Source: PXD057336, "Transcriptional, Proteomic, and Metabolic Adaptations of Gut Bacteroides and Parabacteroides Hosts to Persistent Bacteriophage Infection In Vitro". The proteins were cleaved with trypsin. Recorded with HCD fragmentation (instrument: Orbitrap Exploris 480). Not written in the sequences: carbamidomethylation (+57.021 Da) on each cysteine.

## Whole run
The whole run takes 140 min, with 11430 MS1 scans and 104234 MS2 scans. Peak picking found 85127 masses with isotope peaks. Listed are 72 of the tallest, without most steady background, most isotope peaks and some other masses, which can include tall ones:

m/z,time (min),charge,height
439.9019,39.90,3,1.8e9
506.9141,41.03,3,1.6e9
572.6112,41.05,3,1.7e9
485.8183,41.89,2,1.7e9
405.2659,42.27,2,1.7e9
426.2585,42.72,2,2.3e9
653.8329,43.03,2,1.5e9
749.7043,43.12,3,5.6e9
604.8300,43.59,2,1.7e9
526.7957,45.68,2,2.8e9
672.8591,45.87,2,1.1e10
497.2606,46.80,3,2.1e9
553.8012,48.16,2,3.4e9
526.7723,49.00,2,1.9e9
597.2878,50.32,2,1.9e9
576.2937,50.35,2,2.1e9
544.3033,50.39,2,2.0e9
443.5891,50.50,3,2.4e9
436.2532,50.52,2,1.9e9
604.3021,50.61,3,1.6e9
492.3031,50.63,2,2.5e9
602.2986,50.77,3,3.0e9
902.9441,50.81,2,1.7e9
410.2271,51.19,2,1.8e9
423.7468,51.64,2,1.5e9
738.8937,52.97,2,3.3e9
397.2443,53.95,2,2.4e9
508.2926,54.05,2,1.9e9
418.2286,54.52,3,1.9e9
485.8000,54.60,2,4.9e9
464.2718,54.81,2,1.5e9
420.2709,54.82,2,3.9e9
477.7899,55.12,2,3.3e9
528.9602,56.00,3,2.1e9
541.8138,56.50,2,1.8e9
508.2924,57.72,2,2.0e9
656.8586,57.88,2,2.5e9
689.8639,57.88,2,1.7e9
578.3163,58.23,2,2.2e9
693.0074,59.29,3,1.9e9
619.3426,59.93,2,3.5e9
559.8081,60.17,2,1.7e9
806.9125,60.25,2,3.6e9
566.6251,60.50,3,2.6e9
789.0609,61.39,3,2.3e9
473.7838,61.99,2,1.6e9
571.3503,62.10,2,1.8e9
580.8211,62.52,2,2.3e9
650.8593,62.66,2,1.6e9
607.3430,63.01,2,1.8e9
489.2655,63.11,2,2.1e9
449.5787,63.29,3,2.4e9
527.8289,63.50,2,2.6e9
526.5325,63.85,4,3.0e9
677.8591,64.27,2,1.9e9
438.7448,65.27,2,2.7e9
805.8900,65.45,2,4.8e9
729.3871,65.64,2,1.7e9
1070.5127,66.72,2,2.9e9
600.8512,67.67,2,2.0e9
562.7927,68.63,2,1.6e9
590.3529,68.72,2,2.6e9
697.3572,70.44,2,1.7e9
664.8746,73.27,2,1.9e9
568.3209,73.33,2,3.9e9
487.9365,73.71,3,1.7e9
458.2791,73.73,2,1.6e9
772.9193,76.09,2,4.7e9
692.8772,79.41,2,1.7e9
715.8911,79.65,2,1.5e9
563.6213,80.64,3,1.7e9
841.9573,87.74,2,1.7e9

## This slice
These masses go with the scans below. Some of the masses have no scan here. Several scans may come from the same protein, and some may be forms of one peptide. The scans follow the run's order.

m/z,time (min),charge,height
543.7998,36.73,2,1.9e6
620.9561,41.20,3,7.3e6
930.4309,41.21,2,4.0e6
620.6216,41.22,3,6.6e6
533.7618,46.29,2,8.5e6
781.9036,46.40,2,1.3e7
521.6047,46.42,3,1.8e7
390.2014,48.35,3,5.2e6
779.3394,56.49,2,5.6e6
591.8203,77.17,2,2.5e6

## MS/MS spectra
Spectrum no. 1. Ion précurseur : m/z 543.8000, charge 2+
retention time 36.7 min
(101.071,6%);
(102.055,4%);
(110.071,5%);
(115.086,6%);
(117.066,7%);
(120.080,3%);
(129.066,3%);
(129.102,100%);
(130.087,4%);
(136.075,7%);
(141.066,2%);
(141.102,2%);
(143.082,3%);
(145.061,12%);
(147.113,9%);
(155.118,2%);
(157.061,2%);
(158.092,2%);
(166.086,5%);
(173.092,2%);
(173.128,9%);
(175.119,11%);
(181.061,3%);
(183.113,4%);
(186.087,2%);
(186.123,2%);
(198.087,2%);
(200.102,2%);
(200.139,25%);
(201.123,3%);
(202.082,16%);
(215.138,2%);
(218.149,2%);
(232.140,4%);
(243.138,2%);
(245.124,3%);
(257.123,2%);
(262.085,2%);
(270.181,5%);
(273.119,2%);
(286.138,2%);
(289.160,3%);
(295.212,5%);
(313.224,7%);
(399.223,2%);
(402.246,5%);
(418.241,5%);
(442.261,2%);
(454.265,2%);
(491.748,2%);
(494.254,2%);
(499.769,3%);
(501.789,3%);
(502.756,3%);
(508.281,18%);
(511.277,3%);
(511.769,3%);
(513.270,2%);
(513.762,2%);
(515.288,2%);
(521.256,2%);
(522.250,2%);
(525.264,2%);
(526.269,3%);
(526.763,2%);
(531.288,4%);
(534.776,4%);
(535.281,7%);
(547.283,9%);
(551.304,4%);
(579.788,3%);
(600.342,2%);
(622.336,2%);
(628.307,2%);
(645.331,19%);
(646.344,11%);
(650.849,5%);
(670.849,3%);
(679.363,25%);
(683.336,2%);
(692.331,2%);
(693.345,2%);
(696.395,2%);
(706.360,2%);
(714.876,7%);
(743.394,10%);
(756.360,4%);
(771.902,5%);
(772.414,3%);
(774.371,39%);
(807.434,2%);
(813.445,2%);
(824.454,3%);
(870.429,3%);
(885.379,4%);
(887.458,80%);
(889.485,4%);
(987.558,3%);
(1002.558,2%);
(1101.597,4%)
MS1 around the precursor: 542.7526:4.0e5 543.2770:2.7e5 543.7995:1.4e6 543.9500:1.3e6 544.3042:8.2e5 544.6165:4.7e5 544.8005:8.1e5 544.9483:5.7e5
Proposed peptide: AKLENELNR, secure, 99%
Protein: Tetratricopeptide repeat protein (BILFYP9_01504, A0A6N2TBI6, Bacteroides intestinalis)
Peak identities: 887.458 -> y7; 774.371 -> y6; 200.139 -> b2; 645.331 -> y5; 508.281 -> y8²⁺; 175.119 -> y1; 313.224 -> b3; 535.281 -> prec-NH3²⁺; 295.212 -> b3-H2O; 402.246 -> y3; 531.288 -> y4; 183.113 -> b2-NH3; 756.360 -> y6-H2O; 102.055 -> imm. E; 499.769 -> y8-NH3²⁺; 870.429 -> y7-NH3; 289.160 -> y2; 442.261 -> b4; 158.092 -> y1-NH3; 628.307 -> y5-NH3

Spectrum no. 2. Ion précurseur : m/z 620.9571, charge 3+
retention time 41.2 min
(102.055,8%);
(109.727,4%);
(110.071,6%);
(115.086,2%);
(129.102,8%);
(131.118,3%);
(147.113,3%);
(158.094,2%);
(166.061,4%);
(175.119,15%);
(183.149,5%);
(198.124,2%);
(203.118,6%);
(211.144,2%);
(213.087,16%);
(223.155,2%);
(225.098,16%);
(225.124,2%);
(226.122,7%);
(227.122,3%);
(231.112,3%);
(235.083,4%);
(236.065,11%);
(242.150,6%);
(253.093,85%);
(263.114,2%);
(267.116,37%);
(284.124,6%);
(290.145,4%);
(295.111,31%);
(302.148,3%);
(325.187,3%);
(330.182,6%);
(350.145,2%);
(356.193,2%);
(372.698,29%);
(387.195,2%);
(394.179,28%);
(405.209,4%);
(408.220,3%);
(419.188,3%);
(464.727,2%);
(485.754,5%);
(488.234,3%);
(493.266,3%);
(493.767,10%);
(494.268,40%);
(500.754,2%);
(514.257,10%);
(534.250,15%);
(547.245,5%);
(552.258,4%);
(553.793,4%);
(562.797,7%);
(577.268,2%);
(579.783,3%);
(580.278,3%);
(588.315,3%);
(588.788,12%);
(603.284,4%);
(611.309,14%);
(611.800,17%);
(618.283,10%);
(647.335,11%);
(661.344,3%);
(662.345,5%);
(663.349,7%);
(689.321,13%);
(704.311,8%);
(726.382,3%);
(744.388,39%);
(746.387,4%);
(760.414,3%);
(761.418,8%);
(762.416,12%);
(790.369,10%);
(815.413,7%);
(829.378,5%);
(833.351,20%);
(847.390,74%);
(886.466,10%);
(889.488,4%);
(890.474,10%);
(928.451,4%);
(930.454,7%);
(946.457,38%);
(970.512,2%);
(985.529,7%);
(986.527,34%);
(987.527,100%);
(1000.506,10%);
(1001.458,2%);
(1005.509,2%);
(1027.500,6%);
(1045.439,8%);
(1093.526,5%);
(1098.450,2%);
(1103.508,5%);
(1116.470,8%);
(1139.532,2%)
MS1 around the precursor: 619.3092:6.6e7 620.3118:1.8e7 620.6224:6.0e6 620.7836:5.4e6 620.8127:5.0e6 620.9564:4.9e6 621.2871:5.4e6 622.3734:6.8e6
Proposed peptide: KEETSEEPDAPIETER with an M+1 precursor, secure, 99%
Protein: Ribosomal-protein-serine acetyltransferase (rimL, A0A6N2XDL9, Bacteroides intestinalis)
Peak identities: 744.388 -> y6; 372.698 -> y6²⁺; 833.351 -> b7; 534.250 -> y4; 175.119 -> y1; 647.335 -> y5; 514.257 -> y9²⁺; 1045.439 -> b9; 102.055 -> imm. E; 1116.470 -> b10; 704.311 -> b6; 930.454 -> y8; 1027.500 -> y9; 405.209 -> y3; 408.220 -> y7²⁺; 488.234 -> b4; 726.382 -> y6-H2O; 387.195 -> y3-H2O; 1098.450 -> b10-H2O; 158.094 -> y1-NH3

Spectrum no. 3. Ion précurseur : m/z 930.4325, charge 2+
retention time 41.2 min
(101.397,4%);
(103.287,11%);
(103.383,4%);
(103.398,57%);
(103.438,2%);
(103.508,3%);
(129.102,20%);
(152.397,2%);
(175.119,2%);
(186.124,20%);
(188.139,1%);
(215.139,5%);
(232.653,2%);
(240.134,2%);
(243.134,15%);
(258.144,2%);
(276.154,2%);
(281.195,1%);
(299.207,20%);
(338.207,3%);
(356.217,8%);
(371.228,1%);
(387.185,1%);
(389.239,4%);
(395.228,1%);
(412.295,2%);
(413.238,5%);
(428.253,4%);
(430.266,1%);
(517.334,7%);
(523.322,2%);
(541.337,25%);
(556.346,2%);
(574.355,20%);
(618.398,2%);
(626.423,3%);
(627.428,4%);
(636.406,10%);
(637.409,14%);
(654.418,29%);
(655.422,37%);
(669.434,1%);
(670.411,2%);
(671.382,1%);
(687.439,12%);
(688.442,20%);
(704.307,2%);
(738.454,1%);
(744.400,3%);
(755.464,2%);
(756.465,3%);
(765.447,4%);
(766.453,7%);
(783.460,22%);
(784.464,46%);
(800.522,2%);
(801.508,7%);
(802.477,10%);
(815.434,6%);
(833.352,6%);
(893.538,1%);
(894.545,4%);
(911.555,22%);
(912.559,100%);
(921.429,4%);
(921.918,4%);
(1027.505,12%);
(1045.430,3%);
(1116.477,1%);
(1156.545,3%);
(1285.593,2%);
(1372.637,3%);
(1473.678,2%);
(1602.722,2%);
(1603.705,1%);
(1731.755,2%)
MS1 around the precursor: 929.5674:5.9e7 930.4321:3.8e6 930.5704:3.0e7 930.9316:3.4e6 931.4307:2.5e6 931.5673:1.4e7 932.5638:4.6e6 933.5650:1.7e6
Proposed peptide: KEETSEEPDAPIETER, probable, 90%
Protein: Ribosomal-protein-serine acetyltransferase (rimL, A0A6N2XDL9, Bacteroides intestinalis)
Peak identities: 1027.505 -> y9; 815.434 -> y7; 833.352 -> b7; 921.918 -> prec-NH3²⁺; 921.429 -> prec-H2O²⁺; 744.400 -> y6; 1156.545 -> y10; 1372.637 -> y12; 1045.430 -> b9; 240.134 -> b2-H2O; 1602.722 -> y14; 704.307 -> b6; 1285.593 -> y11; 175.119 -> y1; 1473.678 -> y13; 258.144 -> b2; 1731.755 -> y15; 1116.477 -> b10; 387.185 -> b3

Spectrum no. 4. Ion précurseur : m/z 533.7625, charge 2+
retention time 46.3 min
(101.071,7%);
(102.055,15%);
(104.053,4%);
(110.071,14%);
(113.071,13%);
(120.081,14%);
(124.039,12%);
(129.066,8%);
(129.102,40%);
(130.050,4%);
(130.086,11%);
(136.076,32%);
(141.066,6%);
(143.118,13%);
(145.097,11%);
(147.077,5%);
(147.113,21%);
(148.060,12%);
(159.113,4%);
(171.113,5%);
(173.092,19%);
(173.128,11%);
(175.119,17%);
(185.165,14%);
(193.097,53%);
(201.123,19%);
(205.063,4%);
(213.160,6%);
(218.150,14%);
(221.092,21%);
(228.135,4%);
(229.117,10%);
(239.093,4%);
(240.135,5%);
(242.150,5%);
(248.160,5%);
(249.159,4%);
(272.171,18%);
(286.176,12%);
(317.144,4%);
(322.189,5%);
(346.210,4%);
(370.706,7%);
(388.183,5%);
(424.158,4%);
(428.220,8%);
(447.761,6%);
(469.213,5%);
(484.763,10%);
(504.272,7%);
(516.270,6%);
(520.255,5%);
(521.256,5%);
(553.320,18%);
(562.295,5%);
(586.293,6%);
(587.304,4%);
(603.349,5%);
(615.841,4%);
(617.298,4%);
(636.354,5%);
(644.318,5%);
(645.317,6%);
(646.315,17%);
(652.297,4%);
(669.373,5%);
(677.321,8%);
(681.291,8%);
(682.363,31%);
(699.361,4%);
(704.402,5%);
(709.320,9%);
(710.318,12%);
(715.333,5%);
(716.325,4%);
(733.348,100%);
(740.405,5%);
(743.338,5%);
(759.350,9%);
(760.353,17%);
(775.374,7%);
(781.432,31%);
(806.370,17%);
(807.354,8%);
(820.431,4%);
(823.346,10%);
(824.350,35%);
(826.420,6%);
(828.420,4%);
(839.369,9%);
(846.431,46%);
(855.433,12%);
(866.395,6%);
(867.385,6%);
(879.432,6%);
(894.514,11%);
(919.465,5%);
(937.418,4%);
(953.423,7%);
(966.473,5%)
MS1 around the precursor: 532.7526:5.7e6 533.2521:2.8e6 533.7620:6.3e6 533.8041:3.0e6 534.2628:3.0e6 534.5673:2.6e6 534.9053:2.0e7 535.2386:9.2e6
Proposed peptide: GYISNRDLE, secure, 98%
Protein: Pseudouridine synthase (rluD_2, A0A6N2X5P9, Bacteroides intestinalis)
Peak identities: 733.348 -> y6; 193.097 -> a2; 846.431 -> y7; 136.076 -> imm. Y; 221.092 -> b2; 646.315 -> y5; 102.055 -> imm. E; 148.060 -> y1; 715.333 -> y6-H2O; 919.465 -> b8; 716.325 -> y6-NH3; 130.050 -> y1-H2O; 828.420 -> y7-H2O

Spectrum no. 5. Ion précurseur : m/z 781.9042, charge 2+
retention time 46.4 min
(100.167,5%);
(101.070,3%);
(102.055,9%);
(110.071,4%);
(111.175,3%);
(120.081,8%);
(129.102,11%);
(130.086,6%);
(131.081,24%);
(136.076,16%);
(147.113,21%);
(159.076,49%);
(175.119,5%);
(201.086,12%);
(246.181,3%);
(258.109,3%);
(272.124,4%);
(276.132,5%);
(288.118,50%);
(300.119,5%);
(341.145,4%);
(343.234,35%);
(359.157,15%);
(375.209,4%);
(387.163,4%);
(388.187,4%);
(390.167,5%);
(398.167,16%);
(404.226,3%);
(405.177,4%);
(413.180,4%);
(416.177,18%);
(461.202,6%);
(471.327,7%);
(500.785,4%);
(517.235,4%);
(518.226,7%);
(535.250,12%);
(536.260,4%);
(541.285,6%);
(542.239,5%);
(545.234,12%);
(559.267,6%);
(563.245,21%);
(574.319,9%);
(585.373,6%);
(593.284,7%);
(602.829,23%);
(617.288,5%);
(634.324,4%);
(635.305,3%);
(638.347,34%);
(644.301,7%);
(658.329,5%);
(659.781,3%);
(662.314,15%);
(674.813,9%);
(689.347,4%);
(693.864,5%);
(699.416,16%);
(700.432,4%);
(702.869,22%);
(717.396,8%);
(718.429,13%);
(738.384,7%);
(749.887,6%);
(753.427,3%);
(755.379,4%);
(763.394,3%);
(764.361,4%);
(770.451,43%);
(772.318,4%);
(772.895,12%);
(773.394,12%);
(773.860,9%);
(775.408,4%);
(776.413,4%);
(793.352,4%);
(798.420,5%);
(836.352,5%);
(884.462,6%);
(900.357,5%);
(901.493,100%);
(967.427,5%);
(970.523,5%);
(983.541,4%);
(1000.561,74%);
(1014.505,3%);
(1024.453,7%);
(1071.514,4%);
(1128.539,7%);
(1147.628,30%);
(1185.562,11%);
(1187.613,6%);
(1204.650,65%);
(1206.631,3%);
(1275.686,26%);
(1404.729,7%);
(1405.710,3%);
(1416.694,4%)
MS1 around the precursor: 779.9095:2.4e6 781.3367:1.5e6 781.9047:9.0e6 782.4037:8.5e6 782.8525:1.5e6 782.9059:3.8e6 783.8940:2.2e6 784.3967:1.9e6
Proposed peptide: SAEAGFVMANNKPVK, secure, 99%
Protein: Pseudouridine synthase (rluD_2, A0A6N2X5P9, Bacteroides intestinalis)
Peak identities: 901.493 -> y8; 1000.561 -> y9; 1204.650 -> y11; 288.118 -> b3; 159.076 -> b2; 770.451 -> y7; 343.234 -> y3; 638.347 -> y12²⁺; 1147.628 -> y10; 1275.686 -> y12; 131.081 -> a2; 602.829 -> y11²⁺; 702.869 -> y13²⁺; 563.245 -> b6; 147.113 -> y1; 416.177 -> b5; 699.416 -> y6; 398.167 -> b5-H2O; 359.157 -> b4; 662.314 -> b7; 773.394 -> prec-NH3²⁺; 201.086 -> internal-AE; 535.250 -> a6; 545.234 -> b6-H2O; 772.895 -> prec-H2O²⁺; 129.102 -> y1-H2O; 102.055 -> imm. E; 574.319 -> y10²⁺; 120.081 -> imm. F; 471.327 -> y4; 644.301 -> b7-H2O; 1404.729 -> y13; 738.384 -> y14²⁺; 884.462 -> y8-NH3; 130.086 -> y1-NH3; 585.373 -> y5; 1187.613 -> y11-NH3; 276.132 -> internal-AGF; 693.864 -> y13-H2O²⁺; 983.541 -> y9-NH3; 793.352 -> b8; 1416.694 -> b14; 405.177 -> internal-EAGF; 341.145 -> b4-H2O; 500.785 -> y9²⁺; 272.124 -> internal-AEA; 258.109 -> internal-EAG; 246.181 -> y2; 753.427 -> y7-NH3

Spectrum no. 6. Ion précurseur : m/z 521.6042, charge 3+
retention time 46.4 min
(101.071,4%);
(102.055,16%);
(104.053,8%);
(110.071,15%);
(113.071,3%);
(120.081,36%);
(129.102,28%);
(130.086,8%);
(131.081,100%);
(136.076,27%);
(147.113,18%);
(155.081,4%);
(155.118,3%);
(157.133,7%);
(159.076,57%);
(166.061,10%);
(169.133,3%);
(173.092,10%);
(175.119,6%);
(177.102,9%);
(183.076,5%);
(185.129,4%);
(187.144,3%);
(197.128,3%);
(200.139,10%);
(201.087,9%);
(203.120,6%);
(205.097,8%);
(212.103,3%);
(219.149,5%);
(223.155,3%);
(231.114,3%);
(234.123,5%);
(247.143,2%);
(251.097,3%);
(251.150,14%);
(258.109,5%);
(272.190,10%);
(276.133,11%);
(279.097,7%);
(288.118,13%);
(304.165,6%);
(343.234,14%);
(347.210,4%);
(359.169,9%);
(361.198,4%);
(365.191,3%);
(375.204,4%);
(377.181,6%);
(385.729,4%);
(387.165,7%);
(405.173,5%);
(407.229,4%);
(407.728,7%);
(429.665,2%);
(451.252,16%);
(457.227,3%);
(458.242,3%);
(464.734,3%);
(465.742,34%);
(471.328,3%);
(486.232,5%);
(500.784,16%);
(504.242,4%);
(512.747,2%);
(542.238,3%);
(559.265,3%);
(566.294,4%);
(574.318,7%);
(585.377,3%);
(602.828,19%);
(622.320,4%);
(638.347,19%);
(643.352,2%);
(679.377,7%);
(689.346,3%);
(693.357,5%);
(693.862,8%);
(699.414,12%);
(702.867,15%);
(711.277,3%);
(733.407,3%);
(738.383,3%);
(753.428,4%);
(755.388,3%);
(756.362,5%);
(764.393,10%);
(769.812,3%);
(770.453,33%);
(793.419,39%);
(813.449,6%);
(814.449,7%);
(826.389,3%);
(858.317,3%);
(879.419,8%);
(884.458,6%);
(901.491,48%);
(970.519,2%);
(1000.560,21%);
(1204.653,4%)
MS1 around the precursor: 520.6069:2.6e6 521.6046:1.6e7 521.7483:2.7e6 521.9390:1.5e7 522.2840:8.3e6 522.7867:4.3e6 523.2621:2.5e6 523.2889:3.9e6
The same neutral mass as scan 5, at another charge and at about the same time. Shared peaks include that scan's y9, y9²⁺, y10²⁺, y11, y11²⁺, y12²⁺, y13²⁺ and y14²⁺.
Proposed peptide: SAEAGFVMANNKPVK, secure, 99%
Protein: Pseudouridine synthase (rluD_2, A0A6N2X5P9, Bacteroides intestinalis)
Peak identities: 131.081 -> a2; 159.076 -> b2; 901.491 -> y8; 120.081 -> imm. F; 770.453 -> y7; 129.102 -> y1-H2O; 1000.560 -> y9; 638.347 -> y12²⁺; 602.828 -> y11²⁺; 147.113 -> y1; 451.252 -> y8²⁺; 500.784 -> y9²⁺; 102.055 -> imm. E; 702.867 -> y13²⁺; 343.234 -> y3; 288.118 -> b3; 699.414 -> y6; 276.133 -> internal-AGF; 173.092 -> internal-AE-CO; 201.087 -> internal-AE; 177.102 -> internal-GF-CO; 104.053 -> imm. M; 693.862 -> y13-H2O²⁺; 205.097 -> internal-GF; 130.086 -> y1-NH3; 574.318 -> y10²⁺; 304.165 -> internal-GFV; 884.458 -> y8-NH3; 203.120 -> internal-VM-CO; 258.109 -> internal-EAG; 183.076 -> internal-AE-H2O; 219.149 -> internal-FV-CO; 375.204 -> internal-AGFV; 753.428 -> y7-NH3; 385.729 -> y7²⁺; 1204.653 -> y11; 231.114 -> internal-VM; 471.328 -> y4; 585.377 -> y5; 738.383 -> y14²⁺; 197.128 -> internal-PV; 169.133 -> internal-PV-CO; 247.143 -> internal-FV
Probably mixed in: IHNLDYLR/2 at m/z 522.28, with 175.119 -> y1; 251.150 -> b2; 365.191 -> b3; 566.294 -> y4; 679.377 -> y5; 756.362 -> b6; 793.419 -> y6

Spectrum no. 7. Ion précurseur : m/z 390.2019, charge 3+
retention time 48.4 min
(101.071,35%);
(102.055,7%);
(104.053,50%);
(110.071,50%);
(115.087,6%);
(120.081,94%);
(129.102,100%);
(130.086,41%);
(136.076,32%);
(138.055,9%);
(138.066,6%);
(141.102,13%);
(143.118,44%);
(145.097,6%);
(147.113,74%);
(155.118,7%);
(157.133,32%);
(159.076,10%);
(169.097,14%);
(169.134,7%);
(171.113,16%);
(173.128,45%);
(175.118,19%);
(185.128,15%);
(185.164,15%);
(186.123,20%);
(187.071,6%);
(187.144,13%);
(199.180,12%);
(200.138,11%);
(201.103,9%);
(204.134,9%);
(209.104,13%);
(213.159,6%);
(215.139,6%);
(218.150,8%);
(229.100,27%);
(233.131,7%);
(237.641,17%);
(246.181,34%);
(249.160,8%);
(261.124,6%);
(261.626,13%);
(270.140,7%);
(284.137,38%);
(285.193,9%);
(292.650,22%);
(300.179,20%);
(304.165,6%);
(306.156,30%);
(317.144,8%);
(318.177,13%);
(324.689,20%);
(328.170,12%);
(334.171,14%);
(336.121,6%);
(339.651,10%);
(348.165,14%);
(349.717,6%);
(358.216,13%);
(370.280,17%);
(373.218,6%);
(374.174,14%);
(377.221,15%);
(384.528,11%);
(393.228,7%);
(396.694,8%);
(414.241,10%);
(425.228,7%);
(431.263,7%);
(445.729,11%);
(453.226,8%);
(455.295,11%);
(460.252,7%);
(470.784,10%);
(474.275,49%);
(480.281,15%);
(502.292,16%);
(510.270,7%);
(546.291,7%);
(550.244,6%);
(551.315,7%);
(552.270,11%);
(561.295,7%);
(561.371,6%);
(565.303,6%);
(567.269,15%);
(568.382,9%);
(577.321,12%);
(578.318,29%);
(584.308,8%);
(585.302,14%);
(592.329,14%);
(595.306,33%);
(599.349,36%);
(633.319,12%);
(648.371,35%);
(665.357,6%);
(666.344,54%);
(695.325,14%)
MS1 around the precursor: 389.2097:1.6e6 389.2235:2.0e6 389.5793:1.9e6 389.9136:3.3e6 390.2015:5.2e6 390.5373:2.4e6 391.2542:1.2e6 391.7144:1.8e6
Proposed peptide: unidentified
Part of the spectrum fits: AVGKVIPALNGK/3 at m/z 389.58, with 147.113 -> y1; 171.113 -> b2; 204.134 -> y2; 318.177 -> y3; 431.263 -> y4; 455.295 -> b5; 568.382 -> b6; 599.349 -> y6

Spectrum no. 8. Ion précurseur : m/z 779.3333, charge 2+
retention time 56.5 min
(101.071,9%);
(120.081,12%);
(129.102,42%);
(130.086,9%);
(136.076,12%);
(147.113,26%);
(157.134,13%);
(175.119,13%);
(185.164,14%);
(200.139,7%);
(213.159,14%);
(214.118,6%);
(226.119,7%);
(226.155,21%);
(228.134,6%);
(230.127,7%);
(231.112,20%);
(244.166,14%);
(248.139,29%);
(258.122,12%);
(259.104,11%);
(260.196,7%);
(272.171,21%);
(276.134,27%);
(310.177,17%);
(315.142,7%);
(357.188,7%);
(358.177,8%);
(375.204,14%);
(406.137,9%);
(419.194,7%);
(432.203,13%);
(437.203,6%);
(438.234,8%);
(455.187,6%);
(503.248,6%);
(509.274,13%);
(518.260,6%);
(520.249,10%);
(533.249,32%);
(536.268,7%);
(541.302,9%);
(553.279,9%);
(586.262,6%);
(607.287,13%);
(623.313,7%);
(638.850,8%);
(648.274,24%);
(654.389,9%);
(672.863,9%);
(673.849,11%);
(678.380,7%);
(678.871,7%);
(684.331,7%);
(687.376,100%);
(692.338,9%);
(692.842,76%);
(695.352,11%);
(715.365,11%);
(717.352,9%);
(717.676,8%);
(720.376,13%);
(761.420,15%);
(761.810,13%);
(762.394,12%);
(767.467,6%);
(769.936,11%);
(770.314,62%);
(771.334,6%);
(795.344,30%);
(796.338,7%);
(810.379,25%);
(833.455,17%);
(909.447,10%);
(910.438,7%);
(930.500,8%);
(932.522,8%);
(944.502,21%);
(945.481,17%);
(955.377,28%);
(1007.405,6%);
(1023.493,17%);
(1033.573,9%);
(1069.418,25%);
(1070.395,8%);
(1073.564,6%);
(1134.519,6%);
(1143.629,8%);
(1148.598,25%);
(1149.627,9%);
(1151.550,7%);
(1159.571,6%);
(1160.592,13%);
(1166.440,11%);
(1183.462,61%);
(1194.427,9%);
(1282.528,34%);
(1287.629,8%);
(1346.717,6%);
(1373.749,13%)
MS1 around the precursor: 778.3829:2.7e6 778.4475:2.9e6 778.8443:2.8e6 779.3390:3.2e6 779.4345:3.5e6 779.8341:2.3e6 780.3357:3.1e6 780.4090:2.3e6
Proposed peptide: QFVNNCFDTCPR, secure, 99%
Protein: Pseudouridine synthase (rluD_2, A0A6N2X5P9, Bacteroides intestinalis)
Peak identities: 1183.462 -> y9; 1282.528 -> y10; 533.249 -> y4; 795.344 -> y6; 248.139 -> a2; 955.377 -> y7; 276.134 -> b2; 1069.418 -> y8; 648.274 -> y5; 272.171 -> y2; 375.204 -> b3; 175.119 -> y1; 432.203 -> y3; 258.122 -> b2-H2O; 120.081 -> imm. F; 259.104 -> b2-NH3; 1166.440 -> y9-NH3; 101.071 -> a1; 358.177 -> b3-NH3; 357.188 -> b3-H2O; 586.262 -> b5-NH3; 1007.405 -> b8-H2O
Probably mixed in: ALPKDTVILTAGCAK/2 at m/z 779.44, with 147.113 -> y1; 607.287 -> y6; 720.376 -> y7; 833.455 -> y8; 932.522 -> y9; 1033.573 -> y10; 1148.598 -> y11; 1373.749 -> y13

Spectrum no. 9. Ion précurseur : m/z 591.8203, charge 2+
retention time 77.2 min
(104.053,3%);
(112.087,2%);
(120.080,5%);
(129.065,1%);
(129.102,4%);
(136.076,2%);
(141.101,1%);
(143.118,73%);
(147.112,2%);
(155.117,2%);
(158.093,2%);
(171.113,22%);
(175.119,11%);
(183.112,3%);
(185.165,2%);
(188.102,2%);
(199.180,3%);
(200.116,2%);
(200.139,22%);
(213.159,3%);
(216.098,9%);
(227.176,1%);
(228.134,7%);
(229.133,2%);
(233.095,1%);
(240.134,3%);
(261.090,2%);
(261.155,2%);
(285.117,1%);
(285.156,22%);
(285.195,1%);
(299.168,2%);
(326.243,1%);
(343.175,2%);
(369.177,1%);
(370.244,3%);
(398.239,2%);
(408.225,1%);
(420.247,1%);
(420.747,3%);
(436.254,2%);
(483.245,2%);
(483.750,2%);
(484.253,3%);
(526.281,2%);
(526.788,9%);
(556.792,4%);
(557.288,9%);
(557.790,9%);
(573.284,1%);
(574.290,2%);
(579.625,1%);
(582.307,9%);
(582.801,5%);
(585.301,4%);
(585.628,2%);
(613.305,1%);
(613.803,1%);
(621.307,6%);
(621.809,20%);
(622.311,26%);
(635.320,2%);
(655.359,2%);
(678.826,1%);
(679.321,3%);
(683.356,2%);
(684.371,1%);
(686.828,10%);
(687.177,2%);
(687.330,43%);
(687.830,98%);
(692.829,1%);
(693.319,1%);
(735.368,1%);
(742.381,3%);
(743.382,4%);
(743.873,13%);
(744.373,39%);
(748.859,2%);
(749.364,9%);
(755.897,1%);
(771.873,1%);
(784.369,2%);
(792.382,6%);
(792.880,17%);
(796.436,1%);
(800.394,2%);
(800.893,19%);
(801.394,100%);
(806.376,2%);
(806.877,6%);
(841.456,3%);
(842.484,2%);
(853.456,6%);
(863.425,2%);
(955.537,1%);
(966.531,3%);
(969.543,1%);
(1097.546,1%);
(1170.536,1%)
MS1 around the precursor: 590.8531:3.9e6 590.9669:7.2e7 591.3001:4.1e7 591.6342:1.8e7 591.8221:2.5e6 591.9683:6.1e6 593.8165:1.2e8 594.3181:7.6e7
Proposed peptide: TNLGIQFFNK with an M+1 precursor, outside chance, 35%; TNLGLQFFNK with an M+1 precursor, outside chance, 35%
Mass alone cannot separate the I and L versions.
Protein: Pseudouridine synthase (rluD_2, A0A6N2X5P9, Bacteroides intestinalis), if the peptide is right
Peak identities, taking the likeliest candidate: 216.098 -> b2; 582.307 -> prec-H2O²⁺; 853.456 -> y7; 120.080 -> imm. F; 582.801 -> prec-NH3²⁺; 129.102 -> y1-H2O; 966.531 -> y8; 683.356 -> y5; 147.112 -> y1; 261.155 -> y2; 188.102 -> a2; 408.225 -> y3; 369.177 -> b4-NH3; 796.436 -> y6

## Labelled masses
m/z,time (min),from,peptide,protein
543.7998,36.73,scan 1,AKLENELNR,Tetratricopeptide repeat protein (A0A6N2TBI6)
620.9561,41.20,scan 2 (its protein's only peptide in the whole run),KEETSEEPDAPIETER with an M+1 precursor,rimL (rests on one peptide)
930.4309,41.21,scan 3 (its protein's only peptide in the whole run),KEETSEEPDAPIETER,rimL (rests on one peptide)
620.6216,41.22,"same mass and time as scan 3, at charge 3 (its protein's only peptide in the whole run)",KEETSEEPDAPIETER,rimL (rests on one peptide)
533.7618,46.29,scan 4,GYISNRDLE,Pseudouridine synthase (A0A6N2X5P9)
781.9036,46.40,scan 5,SAEAGFVMANNKPVK,Pseudouridine synthase (A0A6N2X5P9)
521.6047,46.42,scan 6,SAEAGFVMANNKPVK,Pseudouridine synthase (A0A6N2X5P9)
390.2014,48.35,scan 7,unknown,-
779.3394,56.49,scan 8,QFVNNCFDTCPR,Pseudouridine synthase (A0A6N2X5P9)
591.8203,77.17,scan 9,TNLGIQFFNK with an M+1 precursor (only a guess),"Pseudouridine synthase (A0A6N2X5P9), if the peptide is right"

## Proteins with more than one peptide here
- Scans 4, 5, 6 and 8: 3 peptides of Pseudouridine synthase (rluD_2, A0A6N2X5P9, Bacteroides intestinalis). These scans cover residues 63-77, 300-311 and 349-357 of its 357 residues. Scan 9 may belong here too.